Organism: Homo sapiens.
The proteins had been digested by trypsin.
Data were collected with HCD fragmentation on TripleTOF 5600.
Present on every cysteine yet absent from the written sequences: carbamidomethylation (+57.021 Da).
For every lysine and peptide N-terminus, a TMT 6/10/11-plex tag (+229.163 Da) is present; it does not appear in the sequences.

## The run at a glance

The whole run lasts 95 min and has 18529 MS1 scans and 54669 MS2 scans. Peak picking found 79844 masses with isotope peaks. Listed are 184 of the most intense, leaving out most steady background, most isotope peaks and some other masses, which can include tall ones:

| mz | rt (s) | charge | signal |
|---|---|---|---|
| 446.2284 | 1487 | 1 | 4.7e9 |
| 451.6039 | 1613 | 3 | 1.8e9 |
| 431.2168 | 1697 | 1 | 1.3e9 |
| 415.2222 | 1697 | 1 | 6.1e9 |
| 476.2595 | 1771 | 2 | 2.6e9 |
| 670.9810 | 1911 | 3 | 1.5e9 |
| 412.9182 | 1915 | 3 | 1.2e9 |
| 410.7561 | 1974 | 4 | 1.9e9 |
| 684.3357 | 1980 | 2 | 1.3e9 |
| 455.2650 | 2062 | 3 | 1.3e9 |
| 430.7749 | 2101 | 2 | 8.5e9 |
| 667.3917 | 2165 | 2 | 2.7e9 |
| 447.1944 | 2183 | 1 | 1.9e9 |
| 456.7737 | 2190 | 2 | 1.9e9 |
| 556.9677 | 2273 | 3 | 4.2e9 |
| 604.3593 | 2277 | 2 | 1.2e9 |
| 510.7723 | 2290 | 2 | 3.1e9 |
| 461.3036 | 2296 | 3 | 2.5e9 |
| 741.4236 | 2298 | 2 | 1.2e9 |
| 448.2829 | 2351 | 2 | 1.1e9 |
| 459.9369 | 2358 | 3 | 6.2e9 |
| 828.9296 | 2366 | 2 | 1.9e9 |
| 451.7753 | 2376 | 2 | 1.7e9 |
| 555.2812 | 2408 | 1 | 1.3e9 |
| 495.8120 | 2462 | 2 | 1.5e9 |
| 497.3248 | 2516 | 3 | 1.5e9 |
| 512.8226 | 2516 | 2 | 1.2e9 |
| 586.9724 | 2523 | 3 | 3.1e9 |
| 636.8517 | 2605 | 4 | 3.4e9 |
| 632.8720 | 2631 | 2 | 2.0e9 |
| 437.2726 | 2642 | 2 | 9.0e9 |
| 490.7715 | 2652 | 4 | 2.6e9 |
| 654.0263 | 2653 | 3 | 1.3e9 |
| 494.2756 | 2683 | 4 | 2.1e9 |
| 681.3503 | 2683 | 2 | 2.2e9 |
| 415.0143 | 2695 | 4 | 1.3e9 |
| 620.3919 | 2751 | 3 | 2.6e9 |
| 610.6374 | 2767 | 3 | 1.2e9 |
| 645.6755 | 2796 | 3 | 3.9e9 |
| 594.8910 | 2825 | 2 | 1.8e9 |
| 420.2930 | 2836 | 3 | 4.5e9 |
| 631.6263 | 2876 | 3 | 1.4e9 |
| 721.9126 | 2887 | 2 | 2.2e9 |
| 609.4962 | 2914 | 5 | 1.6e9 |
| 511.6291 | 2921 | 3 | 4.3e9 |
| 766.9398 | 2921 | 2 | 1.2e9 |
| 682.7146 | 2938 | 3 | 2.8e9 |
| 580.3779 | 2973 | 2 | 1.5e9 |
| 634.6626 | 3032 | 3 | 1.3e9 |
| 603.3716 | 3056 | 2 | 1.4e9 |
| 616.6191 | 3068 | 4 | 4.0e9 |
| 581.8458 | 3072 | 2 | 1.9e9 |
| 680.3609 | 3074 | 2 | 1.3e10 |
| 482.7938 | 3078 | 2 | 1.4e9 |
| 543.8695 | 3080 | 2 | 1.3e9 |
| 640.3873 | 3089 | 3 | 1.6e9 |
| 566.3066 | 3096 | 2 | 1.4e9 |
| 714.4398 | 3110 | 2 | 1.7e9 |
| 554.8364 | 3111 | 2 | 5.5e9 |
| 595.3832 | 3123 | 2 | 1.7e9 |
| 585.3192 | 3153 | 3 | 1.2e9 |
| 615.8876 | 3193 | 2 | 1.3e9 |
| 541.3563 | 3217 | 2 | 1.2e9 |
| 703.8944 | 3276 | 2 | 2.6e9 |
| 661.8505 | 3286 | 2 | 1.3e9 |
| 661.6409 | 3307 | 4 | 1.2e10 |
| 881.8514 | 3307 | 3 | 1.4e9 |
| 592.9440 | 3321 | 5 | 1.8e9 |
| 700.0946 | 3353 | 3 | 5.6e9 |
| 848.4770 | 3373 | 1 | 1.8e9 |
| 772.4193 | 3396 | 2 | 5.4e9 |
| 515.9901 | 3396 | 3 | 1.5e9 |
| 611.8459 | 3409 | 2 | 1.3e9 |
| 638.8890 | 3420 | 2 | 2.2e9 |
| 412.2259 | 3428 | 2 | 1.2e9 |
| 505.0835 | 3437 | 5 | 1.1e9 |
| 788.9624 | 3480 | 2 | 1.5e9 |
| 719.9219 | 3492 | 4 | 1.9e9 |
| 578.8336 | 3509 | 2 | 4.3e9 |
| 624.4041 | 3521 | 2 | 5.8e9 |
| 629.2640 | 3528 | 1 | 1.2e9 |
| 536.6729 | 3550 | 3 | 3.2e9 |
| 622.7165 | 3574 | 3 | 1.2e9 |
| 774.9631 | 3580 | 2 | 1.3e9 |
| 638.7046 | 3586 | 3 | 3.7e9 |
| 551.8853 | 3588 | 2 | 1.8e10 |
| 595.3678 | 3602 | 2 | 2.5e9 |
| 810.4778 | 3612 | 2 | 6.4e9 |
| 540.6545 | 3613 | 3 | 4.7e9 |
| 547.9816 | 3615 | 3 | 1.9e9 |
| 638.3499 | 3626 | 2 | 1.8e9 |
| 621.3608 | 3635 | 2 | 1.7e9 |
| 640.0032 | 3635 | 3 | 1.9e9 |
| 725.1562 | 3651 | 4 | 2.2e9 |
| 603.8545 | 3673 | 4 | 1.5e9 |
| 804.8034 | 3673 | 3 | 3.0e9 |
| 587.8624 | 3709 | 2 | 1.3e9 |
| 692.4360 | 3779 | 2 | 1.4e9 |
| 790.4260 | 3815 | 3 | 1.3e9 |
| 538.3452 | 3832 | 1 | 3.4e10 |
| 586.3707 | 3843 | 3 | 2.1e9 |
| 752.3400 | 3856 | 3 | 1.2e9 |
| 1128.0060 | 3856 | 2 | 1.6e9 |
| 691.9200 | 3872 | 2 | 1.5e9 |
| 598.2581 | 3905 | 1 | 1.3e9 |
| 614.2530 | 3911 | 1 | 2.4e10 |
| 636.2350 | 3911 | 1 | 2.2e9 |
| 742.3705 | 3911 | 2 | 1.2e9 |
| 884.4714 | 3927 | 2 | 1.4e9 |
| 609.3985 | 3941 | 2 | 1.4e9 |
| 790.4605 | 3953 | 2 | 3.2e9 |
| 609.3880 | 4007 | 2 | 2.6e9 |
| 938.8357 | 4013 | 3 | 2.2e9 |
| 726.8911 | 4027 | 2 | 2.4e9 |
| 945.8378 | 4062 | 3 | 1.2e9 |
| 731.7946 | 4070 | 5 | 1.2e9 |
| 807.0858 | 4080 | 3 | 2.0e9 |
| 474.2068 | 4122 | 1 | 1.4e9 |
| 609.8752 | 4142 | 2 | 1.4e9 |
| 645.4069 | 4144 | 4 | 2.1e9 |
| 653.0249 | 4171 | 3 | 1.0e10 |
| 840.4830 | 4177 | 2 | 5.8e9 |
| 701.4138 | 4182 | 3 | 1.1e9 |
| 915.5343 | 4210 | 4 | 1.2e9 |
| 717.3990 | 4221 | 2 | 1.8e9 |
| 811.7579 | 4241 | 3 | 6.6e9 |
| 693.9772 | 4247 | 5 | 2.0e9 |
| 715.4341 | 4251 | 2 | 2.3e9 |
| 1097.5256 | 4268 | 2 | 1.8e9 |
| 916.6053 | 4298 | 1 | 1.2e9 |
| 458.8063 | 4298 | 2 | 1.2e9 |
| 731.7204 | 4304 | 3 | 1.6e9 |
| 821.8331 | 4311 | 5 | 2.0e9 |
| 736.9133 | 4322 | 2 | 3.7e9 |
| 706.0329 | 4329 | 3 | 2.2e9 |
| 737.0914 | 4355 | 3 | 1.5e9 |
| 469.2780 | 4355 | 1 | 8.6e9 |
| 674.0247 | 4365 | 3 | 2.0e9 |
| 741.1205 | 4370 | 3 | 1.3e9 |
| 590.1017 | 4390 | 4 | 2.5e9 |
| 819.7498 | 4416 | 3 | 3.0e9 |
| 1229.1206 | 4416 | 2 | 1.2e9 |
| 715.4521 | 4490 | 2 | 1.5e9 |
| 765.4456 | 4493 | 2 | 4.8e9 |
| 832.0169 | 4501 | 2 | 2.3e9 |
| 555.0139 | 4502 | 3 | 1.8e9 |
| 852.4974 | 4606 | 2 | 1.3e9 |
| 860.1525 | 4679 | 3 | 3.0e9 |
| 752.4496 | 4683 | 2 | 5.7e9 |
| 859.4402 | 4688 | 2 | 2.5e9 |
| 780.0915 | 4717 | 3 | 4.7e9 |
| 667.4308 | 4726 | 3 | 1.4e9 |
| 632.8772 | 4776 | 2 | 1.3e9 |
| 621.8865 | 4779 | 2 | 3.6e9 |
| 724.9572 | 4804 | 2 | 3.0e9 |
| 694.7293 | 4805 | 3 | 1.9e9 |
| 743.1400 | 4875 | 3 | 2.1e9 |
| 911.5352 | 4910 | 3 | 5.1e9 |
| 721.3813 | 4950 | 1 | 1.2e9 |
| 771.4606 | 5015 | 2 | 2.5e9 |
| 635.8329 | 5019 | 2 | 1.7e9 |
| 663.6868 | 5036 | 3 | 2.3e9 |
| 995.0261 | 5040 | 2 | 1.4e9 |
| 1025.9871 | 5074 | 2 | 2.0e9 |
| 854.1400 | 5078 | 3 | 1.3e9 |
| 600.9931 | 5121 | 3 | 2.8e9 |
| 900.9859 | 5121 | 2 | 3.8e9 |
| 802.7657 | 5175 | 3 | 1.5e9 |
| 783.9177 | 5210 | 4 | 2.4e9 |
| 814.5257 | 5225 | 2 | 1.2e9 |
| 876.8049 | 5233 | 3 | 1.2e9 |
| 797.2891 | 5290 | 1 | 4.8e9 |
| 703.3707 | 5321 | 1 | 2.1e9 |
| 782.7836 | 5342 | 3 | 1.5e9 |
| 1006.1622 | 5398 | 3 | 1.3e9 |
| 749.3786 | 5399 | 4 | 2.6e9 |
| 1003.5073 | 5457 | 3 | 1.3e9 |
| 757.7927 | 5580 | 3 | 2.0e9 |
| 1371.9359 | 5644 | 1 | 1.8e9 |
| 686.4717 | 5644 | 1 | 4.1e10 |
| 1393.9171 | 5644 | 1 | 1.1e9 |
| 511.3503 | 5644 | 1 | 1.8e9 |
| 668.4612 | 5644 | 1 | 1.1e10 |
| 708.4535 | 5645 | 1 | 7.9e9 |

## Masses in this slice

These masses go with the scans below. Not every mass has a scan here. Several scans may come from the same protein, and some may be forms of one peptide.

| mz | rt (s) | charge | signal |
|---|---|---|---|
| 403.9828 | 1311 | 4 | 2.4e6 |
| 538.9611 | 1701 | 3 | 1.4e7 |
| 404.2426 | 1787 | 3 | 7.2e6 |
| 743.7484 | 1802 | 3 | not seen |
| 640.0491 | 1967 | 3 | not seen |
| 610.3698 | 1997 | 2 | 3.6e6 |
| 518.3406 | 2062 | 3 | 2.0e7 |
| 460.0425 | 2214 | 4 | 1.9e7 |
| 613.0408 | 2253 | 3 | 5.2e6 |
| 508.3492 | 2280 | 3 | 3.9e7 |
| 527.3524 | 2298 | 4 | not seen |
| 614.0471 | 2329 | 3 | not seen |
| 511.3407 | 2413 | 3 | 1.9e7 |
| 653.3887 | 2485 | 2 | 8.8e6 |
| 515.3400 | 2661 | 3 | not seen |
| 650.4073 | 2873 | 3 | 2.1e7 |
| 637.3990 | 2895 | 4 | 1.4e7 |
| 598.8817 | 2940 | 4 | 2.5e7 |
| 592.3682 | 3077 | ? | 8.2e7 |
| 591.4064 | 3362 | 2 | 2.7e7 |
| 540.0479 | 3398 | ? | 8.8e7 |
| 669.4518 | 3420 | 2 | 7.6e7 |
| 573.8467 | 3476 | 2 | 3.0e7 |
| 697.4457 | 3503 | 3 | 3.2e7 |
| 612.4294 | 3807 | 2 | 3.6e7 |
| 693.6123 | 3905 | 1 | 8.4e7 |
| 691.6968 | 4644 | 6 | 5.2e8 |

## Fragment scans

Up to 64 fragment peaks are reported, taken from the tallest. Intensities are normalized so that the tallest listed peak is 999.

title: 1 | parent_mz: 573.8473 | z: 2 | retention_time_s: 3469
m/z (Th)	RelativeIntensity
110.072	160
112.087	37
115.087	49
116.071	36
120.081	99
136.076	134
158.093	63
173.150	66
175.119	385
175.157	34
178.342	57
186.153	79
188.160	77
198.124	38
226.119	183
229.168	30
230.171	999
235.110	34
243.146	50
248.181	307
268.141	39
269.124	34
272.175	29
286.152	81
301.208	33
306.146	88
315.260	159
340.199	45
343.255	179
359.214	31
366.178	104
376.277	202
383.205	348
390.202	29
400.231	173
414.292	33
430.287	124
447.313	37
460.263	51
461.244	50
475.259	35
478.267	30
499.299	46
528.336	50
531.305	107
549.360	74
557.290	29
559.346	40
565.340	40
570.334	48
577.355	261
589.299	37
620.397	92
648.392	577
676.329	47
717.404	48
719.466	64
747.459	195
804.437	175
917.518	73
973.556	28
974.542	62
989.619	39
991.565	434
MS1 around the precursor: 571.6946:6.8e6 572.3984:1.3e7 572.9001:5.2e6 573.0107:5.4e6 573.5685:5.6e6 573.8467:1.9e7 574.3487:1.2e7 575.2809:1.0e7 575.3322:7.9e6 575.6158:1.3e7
Ions assigned: 175.119 [y1] | 400.231 [y3] | 499.299 [y4] | 570.334 [y5] | 717.404 [y6] | 804.437 [y7] | 343.255 [b1] | 430.287 [b2] | 577.355 [b3] | 648.392 [b4] | 747.459 [b5] | 158.093 [y1-NH3] | 286.152 [y2-NH3] | 383.205 [y3-NH3] | 559.346 [b3-H2O] | 315.260 [a1] | 549.360 [a3] | 620.397 [a4] | 719.466 [a5] | 198.124 [internal PQ-CO] | 226.119 [internal PQ] | 235.110 [internal SF] | 306.146 [internal SFA] | 112.087 [imm(R-NH3)] | 120.081 [imm(F)] | 230.171 [cleaved tag]
Sequence: LSFAVPQR
Conf.: secure, 99%
Lower-ranked matches: none in contention

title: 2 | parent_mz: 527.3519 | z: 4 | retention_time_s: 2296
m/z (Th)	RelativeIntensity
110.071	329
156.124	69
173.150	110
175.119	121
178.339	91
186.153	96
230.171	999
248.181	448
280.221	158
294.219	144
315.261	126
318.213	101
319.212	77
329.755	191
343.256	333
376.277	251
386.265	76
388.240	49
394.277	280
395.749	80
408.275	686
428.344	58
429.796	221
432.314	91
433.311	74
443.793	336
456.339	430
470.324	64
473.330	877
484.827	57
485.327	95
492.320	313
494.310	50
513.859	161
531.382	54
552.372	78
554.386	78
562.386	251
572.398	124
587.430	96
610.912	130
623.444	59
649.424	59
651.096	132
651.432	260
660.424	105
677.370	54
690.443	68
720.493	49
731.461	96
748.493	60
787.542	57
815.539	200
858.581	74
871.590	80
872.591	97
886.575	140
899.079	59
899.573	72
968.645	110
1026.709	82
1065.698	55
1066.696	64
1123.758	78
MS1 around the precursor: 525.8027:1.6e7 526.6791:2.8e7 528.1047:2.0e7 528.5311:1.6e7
Ions assigned: 376.277 [y1] | 473.330 [y2] | 572.398 [y3] | 1026.709 [y5] | 513.859 [y5^2] | 1123.758 [y6] | 562.386 [y6^2] | 610.912 [y7^2] | 587.430 [b1] | 294.219 [b1^2] | 815.539 [b3] | 408.275 [b3^2] | 886.575 [b4] | 443.793 [b4^2] | 492.320 [b5^2] | 554.386 [y3-H2O] | 787.542 [a3] | 858.581 [a4] | 552.372 [internal PPK] | 649.424 [internal PPPK] | 748.493 [internal PPPKV] | 230.171 [cleaved tag]
Sequence: KVEAPPPKVPK
Conf.: secure, 99%
Lower-ranked matches: none in contention

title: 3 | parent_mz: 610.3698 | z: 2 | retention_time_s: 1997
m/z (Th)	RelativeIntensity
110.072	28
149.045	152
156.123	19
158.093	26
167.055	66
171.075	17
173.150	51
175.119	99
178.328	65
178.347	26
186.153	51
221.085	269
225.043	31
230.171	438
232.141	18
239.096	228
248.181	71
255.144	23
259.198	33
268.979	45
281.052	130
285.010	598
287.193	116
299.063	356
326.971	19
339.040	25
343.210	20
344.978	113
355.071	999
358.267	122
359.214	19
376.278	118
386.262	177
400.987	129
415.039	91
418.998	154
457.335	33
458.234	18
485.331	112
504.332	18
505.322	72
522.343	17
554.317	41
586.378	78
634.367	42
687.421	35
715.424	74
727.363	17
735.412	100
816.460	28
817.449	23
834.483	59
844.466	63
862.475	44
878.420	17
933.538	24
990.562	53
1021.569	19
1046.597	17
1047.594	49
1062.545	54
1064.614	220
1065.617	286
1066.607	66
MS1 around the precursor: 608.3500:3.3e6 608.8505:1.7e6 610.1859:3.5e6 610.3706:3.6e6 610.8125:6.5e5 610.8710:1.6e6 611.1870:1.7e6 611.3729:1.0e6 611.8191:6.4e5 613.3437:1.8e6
Ions assigned: 376.278 [y1] | 505.322 [y2] | 634.367 [y3] | 735.412 [y4] | 834.483 [y5] | 287.193 [b1] | 386.262 [b2] | 485.331 [b3] | 586.378 [b4] | 715.424 [b5] | 844.466 [b6] | 817.449 [y5-NH3] | 259.198 [a1] | 358.267 [a2] | 457.335 [a3] | 230.171 [cleaved tag]
Sequence: GVVTEEK
Conf.: secure, 99%
Lower-ranked matches: none in contention

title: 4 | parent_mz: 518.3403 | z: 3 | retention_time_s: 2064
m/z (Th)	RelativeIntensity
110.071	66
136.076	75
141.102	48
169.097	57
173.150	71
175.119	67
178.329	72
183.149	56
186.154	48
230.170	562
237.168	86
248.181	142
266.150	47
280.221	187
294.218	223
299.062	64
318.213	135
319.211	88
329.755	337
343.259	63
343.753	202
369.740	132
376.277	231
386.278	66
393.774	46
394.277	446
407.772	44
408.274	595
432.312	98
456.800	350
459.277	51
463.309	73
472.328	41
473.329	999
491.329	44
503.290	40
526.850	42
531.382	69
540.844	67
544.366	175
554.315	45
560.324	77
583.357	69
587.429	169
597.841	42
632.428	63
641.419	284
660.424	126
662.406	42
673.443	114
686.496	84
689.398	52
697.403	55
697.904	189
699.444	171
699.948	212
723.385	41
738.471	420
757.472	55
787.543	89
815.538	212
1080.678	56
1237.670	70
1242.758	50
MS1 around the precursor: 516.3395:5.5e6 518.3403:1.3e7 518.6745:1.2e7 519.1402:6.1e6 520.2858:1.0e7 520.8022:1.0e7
Ions assigned: 376.277 [y1] | 473.329 [y2] | 237.168 [y2^2] | 544.366 [y3] | 641.419 [y4] | 738.471 [y5] | 369.740 [y5^2] | 587.429 [b1] | 294.218 [b1^2] | 686.496 [b2] | 343.753 [b2^2] | 815.538 [b3] | 408.274 [b3^2] | 456.800 [b4^2] | 1080.678 [b6] | 540.844 [b6^2] | 787.543 [a3] | 141.102 [internal PA-CO] | 169.097 [internal PA] | 266.150 [internal PPA] | 230.170 [cleaved tag]
Sequence: KVEPPAPK
Conf.: secure, 99%
Lower-ranked matches: none in contention

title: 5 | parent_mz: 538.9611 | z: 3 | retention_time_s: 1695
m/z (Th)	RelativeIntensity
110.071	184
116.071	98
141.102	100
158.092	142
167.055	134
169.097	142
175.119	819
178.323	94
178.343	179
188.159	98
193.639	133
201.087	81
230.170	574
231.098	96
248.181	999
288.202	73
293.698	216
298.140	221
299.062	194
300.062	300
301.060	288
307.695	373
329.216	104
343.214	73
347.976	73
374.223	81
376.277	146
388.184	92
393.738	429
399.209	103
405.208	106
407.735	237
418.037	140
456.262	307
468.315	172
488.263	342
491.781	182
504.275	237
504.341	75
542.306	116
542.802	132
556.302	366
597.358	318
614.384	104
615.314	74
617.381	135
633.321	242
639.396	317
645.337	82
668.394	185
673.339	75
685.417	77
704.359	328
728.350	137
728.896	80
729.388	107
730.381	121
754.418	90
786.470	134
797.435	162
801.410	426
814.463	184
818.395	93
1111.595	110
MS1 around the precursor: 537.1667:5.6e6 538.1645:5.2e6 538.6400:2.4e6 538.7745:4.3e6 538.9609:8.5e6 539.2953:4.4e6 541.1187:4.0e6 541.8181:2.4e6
Ions assigned: 175.119 [y1] | 405.208 [y3] | 504.275 [y4] | 633.321 [y5] | 704.359 [y6] | 801.410 [y7] | 193.639 [b1^2] | 614.384 [b3] | 307.695 [b3^2] | 685.417 [b4] | 343.214 [b4^2] | 814.463 [b5] | 407.735 [b5^2] | 456.262 [b6^2] | 491.781 [b7^2] | 1111.595 [b8] | 556.302 [b8^2] | 158.092 [y1-NH3] | 388.184 [y3-NH3] | 468.315 [b2-NH3] | 597.358 [b3-NH3] | 668.394 [b4-NH3] | 797.435 [b5-NH3] | 786.470 [a5] | 141.102 [internal PA-CO] | 169.097 [internal PA] | 201.087 [internal EA] | 231.098 [internal TE] | 298.140 [internal AEP] | 230.170 [cleaved tag]
Sequence: RVEAEPAEVTER
Conf.: secure, 99%
Lower-ranked matches: none in contention

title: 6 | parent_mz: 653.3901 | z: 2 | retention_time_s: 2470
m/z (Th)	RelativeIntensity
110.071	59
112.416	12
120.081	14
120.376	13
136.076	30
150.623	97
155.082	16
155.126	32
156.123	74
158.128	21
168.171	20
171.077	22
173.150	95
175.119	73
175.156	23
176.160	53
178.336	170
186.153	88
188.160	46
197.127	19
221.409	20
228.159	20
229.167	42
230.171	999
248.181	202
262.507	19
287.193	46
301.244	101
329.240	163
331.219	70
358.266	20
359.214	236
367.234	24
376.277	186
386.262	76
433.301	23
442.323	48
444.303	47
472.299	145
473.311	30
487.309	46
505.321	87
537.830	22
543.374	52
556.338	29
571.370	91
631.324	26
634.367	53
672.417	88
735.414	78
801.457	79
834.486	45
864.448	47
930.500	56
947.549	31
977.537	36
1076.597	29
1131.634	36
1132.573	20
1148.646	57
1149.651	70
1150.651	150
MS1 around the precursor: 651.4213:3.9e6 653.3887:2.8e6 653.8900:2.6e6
Ions assigned: 376.277 [y1] | 505.321 [y2] | 634.367 [y3] | 735.414 [y4] | 834.486 [y5] | 359.214 [b1] | 472.299 [b2] | 571.370 [b3] | 672.417 [b4] | 801.457 [b5] | 930.500 [b6] | 358.266 [y1-H2O] | 487.309 [y2-H2O] | 331.219 [a1] | 444.303 [a2] | 543.374 [a3] | 230.171 [cleaved tag]
Sequence: EIVTEEK
Conf.: probable, 95%
Lower-ranked matches: VITEEEK (outside chance, 5%)

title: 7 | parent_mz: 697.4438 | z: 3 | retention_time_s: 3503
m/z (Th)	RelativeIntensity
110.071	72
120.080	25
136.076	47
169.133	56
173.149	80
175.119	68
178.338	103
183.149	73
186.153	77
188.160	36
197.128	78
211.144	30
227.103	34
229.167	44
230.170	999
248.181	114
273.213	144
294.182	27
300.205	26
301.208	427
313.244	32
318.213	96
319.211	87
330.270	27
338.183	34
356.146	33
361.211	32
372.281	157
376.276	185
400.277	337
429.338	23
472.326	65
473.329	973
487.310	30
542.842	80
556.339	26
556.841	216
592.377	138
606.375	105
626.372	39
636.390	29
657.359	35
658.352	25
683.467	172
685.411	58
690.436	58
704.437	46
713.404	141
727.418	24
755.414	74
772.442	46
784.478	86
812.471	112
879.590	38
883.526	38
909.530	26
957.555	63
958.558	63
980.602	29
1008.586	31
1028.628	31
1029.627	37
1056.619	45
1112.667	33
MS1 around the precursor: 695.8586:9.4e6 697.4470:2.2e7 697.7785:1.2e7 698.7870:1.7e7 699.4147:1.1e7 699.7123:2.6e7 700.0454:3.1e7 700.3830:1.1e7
Ions assigned: 376.276 [y1] | 473.329 [y2] | 683.467 [y4] | 879.590 [y6] | 301.208 [b1] | 400.277 [b2] | 626.372 [b4] | 755.414 [b5] | 1112.667 [b6] | 556.841 [b6^2] | 606.375 [b7^2] | 704.437 [b9^2] | 273.213 [a1] | 372.281 [a2] | 727.418 [a5] | 169.133 [internal VP-CO] | 183.149 [internal PI-CO] | 197.128 [internal VP] | 211.144 [internal PI] | 227.103 [internal PE] | 294.182 [internal PVP] | 356.146 [internal PEE] | 487.310 [internal EK] | 713.404 [internal PEEK] | 812.471 [internal PEEKV] | 909.530 [internal PEEKVP] | 230.170 [cleaved tag]
Sequence: AVPEEKVPVPIPK
Conf.: secure, 99%
Lower-ranked matches: none in contention

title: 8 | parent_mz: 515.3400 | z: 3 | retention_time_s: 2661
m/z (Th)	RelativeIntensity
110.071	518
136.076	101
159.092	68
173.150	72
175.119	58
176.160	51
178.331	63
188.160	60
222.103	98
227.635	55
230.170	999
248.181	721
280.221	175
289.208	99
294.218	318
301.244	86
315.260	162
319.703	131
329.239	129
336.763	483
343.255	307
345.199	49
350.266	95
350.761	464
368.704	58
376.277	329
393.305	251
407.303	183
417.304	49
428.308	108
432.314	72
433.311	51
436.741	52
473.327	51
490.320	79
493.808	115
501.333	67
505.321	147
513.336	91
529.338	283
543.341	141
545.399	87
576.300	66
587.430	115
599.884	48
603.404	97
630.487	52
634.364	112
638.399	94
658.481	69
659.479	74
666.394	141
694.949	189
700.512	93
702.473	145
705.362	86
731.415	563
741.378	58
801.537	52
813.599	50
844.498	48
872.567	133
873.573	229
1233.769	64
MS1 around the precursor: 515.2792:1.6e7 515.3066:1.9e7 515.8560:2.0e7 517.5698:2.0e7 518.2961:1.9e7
Ions assigned: 376.277 [y1] | 505.321 [y2] | 634.364 [y3] | 731.415 [y4] | 844.498 [y5] | 587.430 [b1] | 294.218 [b1^2] | 700.512 [b2] | 350.761 [b2^2] | 813.599 [b3] | 407.303 [b3^2] | 230.170 [cleaved tag]
Sequence: KLIPEEK
Conf.: secure, 99%
Lower-ranked matches: none in contention

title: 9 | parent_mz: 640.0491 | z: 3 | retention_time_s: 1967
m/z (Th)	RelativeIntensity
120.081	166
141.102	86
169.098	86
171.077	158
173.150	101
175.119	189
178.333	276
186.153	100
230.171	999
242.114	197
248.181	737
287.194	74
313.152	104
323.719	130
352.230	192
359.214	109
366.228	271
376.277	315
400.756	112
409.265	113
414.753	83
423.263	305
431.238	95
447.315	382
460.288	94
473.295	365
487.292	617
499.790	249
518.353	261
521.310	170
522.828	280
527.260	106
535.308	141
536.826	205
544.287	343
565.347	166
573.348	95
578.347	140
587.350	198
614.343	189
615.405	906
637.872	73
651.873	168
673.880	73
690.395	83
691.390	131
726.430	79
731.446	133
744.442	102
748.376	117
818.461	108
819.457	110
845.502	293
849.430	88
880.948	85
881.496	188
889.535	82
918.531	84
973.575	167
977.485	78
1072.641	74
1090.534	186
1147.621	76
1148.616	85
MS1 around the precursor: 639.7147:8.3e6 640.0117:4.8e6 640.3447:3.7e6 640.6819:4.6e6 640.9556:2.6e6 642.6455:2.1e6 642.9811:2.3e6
Ions assigned: 376.277 [y1] | 447.315 [y2] | 518.353 [y3] | 615.405 [y4] | 744.442 [y5] | 359.214 [b1] | 423.263 [b3^2] | 973.575 [b4] | 487.292 [b4^2] | 1072.641 [b5] | 536.826 [b5^2] | 587.350 [b6^2] | 651.873 [b7^2] | 414.753 [b3-NH3^2] | 578.347 [b6-H2O^2] | 691.390 [b8-H2O^2] | 230.171 [cleaved tag]
Sequence: EKEQVTEPAAK with an M+1 precursor
Conf.: secure, 99%
Lower-ranked matches: none in contention

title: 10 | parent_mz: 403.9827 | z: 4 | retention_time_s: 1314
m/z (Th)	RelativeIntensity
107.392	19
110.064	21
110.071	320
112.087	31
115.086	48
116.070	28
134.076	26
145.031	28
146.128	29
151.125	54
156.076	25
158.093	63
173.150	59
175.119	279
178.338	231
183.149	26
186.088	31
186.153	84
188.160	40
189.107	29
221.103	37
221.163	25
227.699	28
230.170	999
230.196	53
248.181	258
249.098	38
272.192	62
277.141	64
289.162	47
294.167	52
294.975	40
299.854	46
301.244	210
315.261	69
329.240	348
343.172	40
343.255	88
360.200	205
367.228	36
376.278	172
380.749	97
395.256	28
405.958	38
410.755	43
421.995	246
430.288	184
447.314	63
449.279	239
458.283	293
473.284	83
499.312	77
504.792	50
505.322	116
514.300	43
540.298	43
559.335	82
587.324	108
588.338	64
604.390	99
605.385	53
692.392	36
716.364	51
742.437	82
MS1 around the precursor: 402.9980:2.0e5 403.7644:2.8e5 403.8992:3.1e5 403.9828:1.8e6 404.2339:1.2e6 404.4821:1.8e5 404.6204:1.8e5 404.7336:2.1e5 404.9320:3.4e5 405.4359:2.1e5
Ions assigned: 376.278 [y1] | 505.322 [y2] | 604.390 [y3] | 380.749 [y4^2] | 449.279 [y5^2] | 299.854 [y5^3] | 329.240 [b1] | 458.283 [b2] | 587.324 [b3] | 716.364 [b4] | 504.792 [y6-H2O^2] | 301.244 [a1] | 430.288 [a2] | 559.335 [a3] | 110.071 [imm(H)] | 112.087 [imm(R-NH3)] | 230.170 [cleaved tag]
Sequence: VEEEHRVEK
Conf.: secure, 99%
Lower-ranked matches: none in contention

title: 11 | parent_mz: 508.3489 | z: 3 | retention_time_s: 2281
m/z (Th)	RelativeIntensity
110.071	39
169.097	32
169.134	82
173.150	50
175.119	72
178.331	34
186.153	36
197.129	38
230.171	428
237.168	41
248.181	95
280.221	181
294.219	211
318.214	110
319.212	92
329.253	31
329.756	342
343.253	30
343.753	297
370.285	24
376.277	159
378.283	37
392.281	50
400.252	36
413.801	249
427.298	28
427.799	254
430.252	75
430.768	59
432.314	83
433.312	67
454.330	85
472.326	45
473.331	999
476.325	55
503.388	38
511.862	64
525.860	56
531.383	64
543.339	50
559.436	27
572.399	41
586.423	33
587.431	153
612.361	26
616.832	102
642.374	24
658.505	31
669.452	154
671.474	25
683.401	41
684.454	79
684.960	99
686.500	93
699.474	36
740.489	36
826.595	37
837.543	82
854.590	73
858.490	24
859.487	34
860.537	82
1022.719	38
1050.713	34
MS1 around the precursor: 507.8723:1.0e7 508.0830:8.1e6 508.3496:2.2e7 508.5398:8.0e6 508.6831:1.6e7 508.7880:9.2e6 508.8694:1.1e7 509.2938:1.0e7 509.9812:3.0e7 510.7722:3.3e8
Ions assigned: 376.277 [y1] | 473.331 [y2] | 237.168 [y2^2] | 572.399 [y3] | 669.452 [y4] | 740.489 [y5] | 837.543 [y6] | 587.431 [b1] | 294.219 [b1^2] | 686.500 [b2] | 343.753 [b2^2] | 392.281 [b3^2] | 854.590 [b4] | 427.799 [b4^2] | 476.325 [b5^2] | 1050.713 [b6] | 525.860 [b6^2] | 559.436 [a1] | 658.505 [a2] | 826.595 [a4] | 1022.719 [a6] | 169.097 [internal PA] | 169.134 [internal VP-CO] | 197.129 [internal VP] | 230.171 [cleaved tag]
Sequence: KVPAPVPK
Conf.: secure, 99%
Lower-ranked matches: none in contention

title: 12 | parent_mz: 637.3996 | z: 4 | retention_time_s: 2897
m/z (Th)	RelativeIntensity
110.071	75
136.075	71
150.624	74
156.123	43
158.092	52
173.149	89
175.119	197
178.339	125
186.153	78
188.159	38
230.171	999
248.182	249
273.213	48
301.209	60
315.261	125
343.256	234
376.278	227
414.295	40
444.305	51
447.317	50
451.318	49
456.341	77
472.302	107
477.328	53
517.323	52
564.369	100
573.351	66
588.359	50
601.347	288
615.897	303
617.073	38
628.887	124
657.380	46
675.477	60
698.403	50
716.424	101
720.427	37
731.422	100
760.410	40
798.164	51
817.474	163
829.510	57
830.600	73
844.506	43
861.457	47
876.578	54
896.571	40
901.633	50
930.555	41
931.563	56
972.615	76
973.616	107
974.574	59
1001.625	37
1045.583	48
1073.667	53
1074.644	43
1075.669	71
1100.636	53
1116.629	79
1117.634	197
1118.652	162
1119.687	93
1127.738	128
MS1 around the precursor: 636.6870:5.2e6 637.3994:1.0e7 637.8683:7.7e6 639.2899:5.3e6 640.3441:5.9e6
Ions assigned: 376.278 [y1] | 830.600 [y3] | 901.633 [y4] | 451.318 [y4^2] | 301.209 [y4^3] | 1127.738 [y6] | 564.369 [y6^2] | 876.578 [y10^2] | 617.073 [y11^3] | 973.616 [y12^2] | 343.256 [b1] | 472.302 [b2] | 601.347 [b3] | 698.403 [b4] | 315.261 [a1] | 444.305 [a2] | 573.351 [a3] | 230.171 [cleaved tag]
Sequence: IEEPPPAKVPEAPKK
Conf.: secure, 99%
Lower-ranked matches: none in contention

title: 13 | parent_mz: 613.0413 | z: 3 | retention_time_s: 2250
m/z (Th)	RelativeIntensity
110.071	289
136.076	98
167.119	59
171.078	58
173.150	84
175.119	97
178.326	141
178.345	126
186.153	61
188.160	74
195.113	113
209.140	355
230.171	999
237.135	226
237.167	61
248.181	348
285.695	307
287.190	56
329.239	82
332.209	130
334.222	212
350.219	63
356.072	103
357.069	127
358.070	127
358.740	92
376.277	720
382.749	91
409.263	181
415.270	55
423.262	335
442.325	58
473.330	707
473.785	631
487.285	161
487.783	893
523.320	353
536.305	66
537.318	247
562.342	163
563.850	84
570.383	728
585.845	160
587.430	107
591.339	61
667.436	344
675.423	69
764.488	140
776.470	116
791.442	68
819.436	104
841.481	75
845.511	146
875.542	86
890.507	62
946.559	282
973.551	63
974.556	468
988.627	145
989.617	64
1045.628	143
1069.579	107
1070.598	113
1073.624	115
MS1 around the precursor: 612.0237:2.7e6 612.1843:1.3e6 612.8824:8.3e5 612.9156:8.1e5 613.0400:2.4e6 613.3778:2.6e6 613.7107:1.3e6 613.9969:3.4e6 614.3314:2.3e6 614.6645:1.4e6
Ions assigned: 376.277 [y1] | 473.330 [y2] | 237.167 [y2^2] | 570.383 [y3] | 285.695 [y3^2] | 667.436 [y4] | 334.222 [y4^2] | 764.488 [y5] | 382.749 [y5^2] | 587.430 [b1] | 358.740 [b2^2] | 845.511 [b3] | 423.262 [b3^2] | 974.556 [b4] | 487.783 [b4^2] | 1073.624 [b5] | 537.318 [b5^2] | 585.845 [b6^2] | 946.559 [a4] | 1045.628 [a5] | 167.119 [internal PP-CO] | 195.113 [internal PP] | 230.171 [cleaved tag]
Sequence: KEEEVPPPPK
Conf.: secure, 99%
Lower-ranked matches: none in contention

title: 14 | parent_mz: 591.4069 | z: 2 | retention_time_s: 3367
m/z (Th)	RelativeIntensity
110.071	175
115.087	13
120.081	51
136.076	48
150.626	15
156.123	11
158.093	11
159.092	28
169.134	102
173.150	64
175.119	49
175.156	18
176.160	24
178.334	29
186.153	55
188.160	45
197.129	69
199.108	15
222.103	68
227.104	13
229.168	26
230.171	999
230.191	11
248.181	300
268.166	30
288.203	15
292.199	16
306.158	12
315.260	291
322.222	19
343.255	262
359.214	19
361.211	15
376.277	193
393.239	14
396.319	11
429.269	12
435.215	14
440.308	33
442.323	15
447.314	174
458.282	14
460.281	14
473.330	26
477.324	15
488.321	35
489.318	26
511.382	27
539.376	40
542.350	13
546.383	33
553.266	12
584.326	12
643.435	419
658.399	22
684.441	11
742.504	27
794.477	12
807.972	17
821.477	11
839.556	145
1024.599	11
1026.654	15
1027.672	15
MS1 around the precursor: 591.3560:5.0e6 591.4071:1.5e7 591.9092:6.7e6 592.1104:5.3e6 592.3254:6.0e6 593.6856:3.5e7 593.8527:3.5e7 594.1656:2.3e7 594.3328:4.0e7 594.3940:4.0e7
Ions assigned: 376.277 [y1] | 447.314 [y2] | 546.383 [y3] | 643.435 [y4] | 322.222 [y4^2] | 742.504 [y5] | 839.556 [y6] | 343.255 [b1] | 440.308 [b2] | 539.376 [b3] | 315.260 [a1] | 511.382 [a3] | 268.166 [internal PVA] | 230.171 [cleaved tag]
Sequence: IPVPVAK
Conf.: secure, 98%
Lower-ranked matches: none in contention

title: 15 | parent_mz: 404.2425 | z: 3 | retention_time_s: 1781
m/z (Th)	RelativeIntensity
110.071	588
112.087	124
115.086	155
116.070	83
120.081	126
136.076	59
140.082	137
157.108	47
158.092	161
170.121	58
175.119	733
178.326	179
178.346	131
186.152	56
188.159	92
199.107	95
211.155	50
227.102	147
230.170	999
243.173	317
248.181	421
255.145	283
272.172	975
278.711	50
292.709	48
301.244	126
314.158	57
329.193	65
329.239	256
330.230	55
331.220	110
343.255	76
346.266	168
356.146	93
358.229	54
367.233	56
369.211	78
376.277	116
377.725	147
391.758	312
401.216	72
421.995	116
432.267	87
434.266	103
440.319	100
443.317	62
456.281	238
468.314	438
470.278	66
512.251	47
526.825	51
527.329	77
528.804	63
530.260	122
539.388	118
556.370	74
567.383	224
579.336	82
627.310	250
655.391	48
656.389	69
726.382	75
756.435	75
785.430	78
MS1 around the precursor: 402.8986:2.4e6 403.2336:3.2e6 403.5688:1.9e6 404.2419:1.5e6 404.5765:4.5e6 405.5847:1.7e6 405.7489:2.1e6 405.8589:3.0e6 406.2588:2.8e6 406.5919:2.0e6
Ions assigned: 175.119 [y1] | 272.172 [y2] | 401.216 [y3] | 530.260 [y4] | 627.310 [y5] | 314.158 [y5^2] | 726.382 [y6] | 329.239 [b1] | 243.173 [b2^2] | 292.709 [b3^2] | 470.278 [b6^2] | 157.108 [y1-H2O] | 158.092 [y1-NH3] | 255.145 [y2-NH3] | 512.251 [y4-H2O] | 468.314 [b2-NH3] | 567.383 [b3-NH3] | 301.244 [a1] | 199.107 [internal PE-CO] | 227.102 [internal PE] | 356.146 [internal PEE] | 112.087 [imm(R-NH3)] | 230.170 [cleaved tag]
Sequence: VRVPEEPR
Conf.: secure, 99%
Lower-ranked matches: none in contention

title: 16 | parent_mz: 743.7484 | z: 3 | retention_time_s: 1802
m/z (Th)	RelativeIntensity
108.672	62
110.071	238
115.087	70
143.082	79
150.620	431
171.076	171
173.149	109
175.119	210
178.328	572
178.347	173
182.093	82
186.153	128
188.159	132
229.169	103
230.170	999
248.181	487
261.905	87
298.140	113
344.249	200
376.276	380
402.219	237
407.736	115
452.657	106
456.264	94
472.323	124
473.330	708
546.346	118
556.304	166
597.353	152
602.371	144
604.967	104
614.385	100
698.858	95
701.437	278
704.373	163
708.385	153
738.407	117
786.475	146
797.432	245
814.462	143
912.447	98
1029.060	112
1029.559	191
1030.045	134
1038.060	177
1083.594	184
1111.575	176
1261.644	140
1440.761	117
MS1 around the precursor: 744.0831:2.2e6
Relative to scan 5, the neutral mass is about 614.36 Da heavier. Shared peaks include that scan's b3, b5, b5^2, b6^2 and b8^2.
Ions assigned: 376.276 [y1] | 708.385 [y10^2] | 614.385 [b3] | 814.462 [b5] | 407.736 [b5^2] | 456.264 [b6^2] | 556.304 [b8^2] | 1440.761 [b11] | 597.353 [b3-NH3] | 797.432 [b5-NH3] | 786.475 [a5] | 230.170 [cleaved tag]
Sequence: RVEAEPAEVTERQEK
Conf.: probable, 90%
Lower-ranked matches: none in contention

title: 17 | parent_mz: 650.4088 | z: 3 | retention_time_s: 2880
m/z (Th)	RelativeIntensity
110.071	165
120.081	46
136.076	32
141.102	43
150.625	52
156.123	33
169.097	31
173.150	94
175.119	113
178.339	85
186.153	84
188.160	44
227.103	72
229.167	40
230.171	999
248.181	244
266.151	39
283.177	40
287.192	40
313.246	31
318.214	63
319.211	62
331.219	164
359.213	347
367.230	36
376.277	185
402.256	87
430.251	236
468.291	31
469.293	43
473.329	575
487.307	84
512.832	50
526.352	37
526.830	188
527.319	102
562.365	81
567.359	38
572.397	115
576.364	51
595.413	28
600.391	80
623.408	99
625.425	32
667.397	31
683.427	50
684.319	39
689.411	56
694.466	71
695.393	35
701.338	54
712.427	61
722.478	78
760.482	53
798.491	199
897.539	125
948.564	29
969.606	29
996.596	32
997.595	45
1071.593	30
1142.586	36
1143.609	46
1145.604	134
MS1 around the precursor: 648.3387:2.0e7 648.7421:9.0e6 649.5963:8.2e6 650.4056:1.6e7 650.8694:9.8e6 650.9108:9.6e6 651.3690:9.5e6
Ions assigned: 376.277 [y1] | 473.329 [y2] | 572.397 [y3] | 798.491 [y5] | 760.482 [y10^2] | 359.213 [b1] | 430.251 [b2] | 695.393 [b5] | 526.830 [b6^2] | 576.364 [b7^2] | 689.411 [b9^2] | 683.427 [y4-H2O] | 567.359 [b7-H2O^2] | 331.219 [a1] | 402.256 [a2] | 667.397 [a5] | 266.151 [internal APP] | 526.352 [internal PAK] | 623.408 [internal PPAK] | 625.425 [internal PAKV] | 722.478 [internal PPAKV] | 230.171 [cleaved tag]
Sequence: EAPPAKVPEVPK
Conf.: secure, 99%
Lower-ranked matches: none in contention

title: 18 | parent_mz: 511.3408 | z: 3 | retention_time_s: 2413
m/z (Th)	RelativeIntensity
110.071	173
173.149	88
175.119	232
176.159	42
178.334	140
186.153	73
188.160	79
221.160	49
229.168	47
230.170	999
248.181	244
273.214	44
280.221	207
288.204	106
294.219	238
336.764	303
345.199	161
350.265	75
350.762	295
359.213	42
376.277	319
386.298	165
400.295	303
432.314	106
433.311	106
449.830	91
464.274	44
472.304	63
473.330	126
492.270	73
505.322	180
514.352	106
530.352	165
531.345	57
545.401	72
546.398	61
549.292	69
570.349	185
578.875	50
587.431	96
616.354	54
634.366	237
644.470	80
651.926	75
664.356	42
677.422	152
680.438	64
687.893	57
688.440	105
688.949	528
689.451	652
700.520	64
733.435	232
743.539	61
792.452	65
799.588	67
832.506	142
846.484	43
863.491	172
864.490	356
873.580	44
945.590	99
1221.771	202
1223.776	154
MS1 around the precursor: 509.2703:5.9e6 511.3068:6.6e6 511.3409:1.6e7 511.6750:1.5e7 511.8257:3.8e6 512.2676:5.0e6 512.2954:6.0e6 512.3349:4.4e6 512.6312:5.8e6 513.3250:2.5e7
Ions assigned: 376.277 [y1] | 505.322 [y2] | 634.366 [y3] | 733.435 [y4] | 832.506 [y5] | 945.590 [y6] | 587.431 [b1] | 294.219 [b1^2] | 700.520 [b2] | 350.762 [b2^2] | 799.588 [b3] | 400.295 [b3^2] | 449.830 [b4^2] | 514.352 [b5^2] | 578.875 [b6^2] | 616.354 [y3-H2O] | 230.170 [cleaved tag]
Sequence: KIVVEEK
Conf.: secure, 99%
Lower-ranked matches: none in contention

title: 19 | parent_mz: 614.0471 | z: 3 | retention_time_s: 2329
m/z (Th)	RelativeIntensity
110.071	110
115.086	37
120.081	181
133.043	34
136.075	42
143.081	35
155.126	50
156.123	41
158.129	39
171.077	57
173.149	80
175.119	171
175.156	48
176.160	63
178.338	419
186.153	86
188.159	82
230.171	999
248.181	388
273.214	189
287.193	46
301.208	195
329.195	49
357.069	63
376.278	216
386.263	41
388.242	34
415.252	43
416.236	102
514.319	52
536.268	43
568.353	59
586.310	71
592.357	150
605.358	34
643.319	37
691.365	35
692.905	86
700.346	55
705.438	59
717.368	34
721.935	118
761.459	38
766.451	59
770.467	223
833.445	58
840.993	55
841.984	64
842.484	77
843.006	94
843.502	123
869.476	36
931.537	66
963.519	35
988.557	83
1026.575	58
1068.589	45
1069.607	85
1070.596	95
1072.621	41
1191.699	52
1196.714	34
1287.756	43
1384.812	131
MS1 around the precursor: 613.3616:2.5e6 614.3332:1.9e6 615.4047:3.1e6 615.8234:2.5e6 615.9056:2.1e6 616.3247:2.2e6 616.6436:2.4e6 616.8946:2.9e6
Ions assigned: 376.278 [y1] | 592.357 [y3] | 705.438 [y4] | 931.537 [y6] | 988.557 [y7] | 721.935 [y9^2] | 770.467 [y10^2] | 301.208 [b1] | 568.353 [b7^2] | 761.459 [y10-H2O^2] | 273.214 [a1] | 230.171 [cleaved tag]
Sequence: APPKGPEISEK
Conf.: secure, 99%
Lower-ranked matches: none in contention

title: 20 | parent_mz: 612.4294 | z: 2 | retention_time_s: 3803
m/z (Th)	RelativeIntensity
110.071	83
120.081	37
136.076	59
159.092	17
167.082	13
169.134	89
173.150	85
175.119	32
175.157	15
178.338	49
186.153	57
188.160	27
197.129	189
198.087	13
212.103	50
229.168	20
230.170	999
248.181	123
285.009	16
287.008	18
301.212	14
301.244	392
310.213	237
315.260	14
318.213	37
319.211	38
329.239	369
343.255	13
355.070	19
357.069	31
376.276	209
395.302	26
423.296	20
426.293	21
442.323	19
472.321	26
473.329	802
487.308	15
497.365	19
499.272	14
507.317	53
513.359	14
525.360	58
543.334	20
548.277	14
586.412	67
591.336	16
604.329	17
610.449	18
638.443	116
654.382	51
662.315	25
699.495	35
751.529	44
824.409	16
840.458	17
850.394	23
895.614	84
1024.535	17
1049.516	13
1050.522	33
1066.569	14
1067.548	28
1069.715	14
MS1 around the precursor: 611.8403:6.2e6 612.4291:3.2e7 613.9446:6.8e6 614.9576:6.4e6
Ions assigned: 376.276 [y1] | 473.329 [y2] | 586.412 [y3] | 699.495 [y4] | 895.614 [y6] | 329.239 [b1] | 426.293 [b2] | 525.360 [b3] | 638.443 [b4] | 751.529 [b5] | 301.244 [a1] | 497.365 [a3] | 610.449 [a4] | 169.134 [internal PV-CO] | 197.129 [internal PV] | 310.213 [internal PVL] | 423.296 [internal PVLI] | 230.170 [cleaved tag]
Sequence: VPVLIPK
Conf.: secure, 99%
Lower-ranked matches: none in contention

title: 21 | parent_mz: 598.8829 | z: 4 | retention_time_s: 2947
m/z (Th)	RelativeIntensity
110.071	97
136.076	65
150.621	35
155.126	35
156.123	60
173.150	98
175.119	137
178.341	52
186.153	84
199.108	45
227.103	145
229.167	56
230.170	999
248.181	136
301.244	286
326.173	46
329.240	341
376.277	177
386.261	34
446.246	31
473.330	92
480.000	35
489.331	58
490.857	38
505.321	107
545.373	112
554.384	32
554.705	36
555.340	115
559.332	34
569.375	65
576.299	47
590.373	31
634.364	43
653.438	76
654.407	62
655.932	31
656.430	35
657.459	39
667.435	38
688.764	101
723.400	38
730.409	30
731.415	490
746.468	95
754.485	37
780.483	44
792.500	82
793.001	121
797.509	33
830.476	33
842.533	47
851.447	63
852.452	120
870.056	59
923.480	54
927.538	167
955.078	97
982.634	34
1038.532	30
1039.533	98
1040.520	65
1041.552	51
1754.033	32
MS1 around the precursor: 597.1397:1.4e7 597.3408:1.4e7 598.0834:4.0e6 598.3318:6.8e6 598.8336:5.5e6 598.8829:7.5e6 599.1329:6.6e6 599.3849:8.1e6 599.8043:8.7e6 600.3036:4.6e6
Ions assigned: 376.277 [y1] | 505.321 [y2] | 634.364 [y3] | 731.415 [y4] | 927.538 [y6] | 870.056 [y9^2] | 688.764 [y12^3] | 329.240 [b1] | 555.340 [b3] | 654.407 [b4] | 489.331 [b7^3] | 554.705 [b9^3] | 301.244 [a1] | 326.173 [internal PEV] | 780.483 [internal PEVPK] | 230.170 [cleaved tag]
Sequence: VPEVPKKPVPEEK
Conf.: secure, 99%
Lower-ranked matches: none in contention

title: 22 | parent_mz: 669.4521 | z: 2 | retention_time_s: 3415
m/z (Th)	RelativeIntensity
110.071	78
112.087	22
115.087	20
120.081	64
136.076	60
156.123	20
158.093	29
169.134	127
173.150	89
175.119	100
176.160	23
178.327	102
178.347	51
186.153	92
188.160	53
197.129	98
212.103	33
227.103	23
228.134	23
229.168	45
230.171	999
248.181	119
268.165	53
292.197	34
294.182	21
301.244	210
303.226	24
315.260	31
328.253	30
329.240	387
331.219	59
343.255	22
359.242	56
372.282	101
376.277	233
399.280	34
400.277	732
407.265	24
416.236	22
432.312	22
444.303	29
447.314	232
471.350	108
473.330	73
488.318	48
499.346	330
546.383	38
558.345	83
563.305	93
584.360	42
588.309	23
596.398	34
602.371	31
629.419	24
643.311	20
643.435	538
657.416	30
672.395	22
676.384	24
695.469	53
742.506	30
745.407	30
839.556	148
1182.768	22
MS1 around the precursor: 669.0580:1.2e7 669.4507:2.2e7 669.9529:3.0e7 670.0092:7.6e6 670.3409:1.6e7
Ions assigned: 376.277 [y1] | 447.314 [y2] | 546.383 [y3] | 643.435 [y4] | 742.506 [y5] | 839.556 [y6] | 329.240 [b1] | 400.277 [b2] | 499.346 [b3] | 596.398 [b4] | 695.469 [b5] | 301.244 [a1] | 372.282 [a2] | 471.350 [a3] | 169.134 [internal VP-CO] | 197.129 [internal VP] | 268.165 [internal AVP] | 294.182 [internal PVP] | 230.171 [cleaved tag]
Sequence: VAVPVPVAK
Conf.: secure, 99%
Lower-ranked matches: none in contention

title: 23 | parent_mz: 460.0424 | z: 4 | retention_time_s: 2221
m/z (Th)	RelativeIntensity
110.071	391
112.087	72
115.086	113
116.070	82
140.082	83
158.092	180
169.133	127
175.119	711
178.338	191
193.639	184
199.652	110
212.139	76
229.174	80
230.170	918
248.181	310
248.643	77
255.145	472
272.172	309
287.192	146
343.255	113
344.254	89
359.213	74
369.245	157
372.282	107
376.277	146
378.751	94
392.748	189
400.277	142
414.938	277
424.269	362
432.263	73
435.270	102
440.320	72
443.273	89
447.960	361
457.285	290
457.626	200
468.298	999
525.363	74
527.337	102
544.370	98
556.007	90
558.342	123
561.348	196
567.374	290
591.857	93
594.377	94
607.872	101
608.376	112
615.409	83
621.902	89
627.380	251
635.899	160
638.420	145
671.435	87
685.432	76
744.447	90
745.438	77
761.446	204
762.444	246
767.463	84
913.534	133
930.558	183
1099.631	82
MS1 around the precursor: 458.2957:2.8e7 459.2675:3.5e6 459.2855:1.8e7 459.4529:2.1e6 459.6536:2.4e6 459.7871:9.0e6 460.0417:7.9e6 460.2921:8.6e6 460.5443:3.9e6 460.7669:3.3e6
Ions assigned: 175.119 [y1] | 272.172 [y2] | 468.298 [y4] | 527.337 [y7^2] | 591.857 [y8^2] | 627.380 [y9^2] | 193.639 [b1^2] | 392.748 [b5^2] | 913.534 [b6] | 635.899 [b7^2] | 424.269 [b7^3] | 685.432 [b8^2] | 457.285 [b8^3] | 158.092 [y1-NH3] | 255.145 [y2-NH3] | 567.374 [b3-NH3] | 638.420 [b4-NH3] | 767.463 [b5-NH3] | 112.087 [imm(R-NH3)] | 230.170 [cleaved tag]
Sequence: RVVAEEKVPVPR
Conf.: secure, 99%
Lower-ranked matches: none in contention

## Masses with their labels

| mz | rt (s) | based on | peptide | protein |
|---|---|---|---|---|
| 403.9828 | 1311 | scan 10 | VEEEHRVEK | TTN |
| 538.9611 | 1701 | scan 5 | RVEAEPAEVTER | TTN |
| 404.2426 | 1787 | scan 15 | VRVPEEPR | TTN |
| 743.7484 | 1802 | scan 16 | RVEAEPAEVTERQEK | TTN |
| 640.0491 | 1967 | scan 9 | EKEQVTEPAAK with an M+1 precursor | TTN |
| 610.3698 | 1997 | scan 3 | GVVTEEK | TTN |
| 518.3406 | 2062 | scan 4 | KVEPPAPK | TTN |
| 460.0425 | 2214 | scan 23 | RVVAEEKVPVPR | TTN |
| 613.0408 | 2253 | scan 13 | KEEEVPPPPK | TTN |
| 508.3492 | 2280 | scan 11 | KVPAPVPK | TTN |
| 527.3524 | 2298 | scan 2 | KVEAPPPKVPK | TTN |
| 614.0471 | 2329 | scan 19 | APPKGPEISEK | TTN |
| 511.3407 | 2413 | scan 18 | KIVVEEK | TTN (or a close relative) |
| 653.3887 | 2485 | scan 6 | EIVTEEK | TTN |
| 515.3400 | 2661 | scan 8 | KLIPEEK | TTN (or a close relative) |
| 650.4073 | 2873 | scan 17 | EAPPAKVPEVPK | TTN |
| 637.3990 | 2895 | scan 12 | IEEPPPAKVPEAPKK | TTN |
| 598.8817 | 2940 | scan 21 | VPEVPKKPVPEEK | TTN |
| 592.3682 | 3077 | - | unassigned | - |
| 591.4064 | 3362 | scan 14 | IPVPVAK | TTN |
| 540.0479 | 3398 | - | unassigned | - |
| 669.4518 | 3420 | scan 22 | VAVPVPVAK | TTN |
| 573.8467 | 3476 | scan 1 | LSFAVPQR | TTN |
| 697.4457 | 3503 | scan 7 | AVPEEKVPVPIPK | TTN |
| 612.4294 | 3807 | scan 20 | VPVLIPK | TTN |
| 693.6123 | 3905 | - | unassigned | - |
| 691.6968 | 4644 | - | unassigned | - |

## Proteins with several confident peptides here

- Scans 1, 2, 3, 4, 5, 6, 7, 8, 9, 10, 11, 12, 13, 14, 15, 16, 17, 18, 19, 20, 21, 22 and 23: 23 peptides of Titin (TTN, Q8WZ42). These scans cover residues 10194-10200, 10235-10255, 10284-10290, 10305-10311, 10344-10353, 10367-10375, 10401-10408, 10473-10487, 10499-10513, 10519-10526, 10745-10757, 10786-10796, 10803-10814, 10899-10910, 10916-10922, 10993-10999, 11007-11017, 11336-11344, 11365-11375 and 11402-11416 of its 34350 residues. 2 of the peptides could also come from a close relative.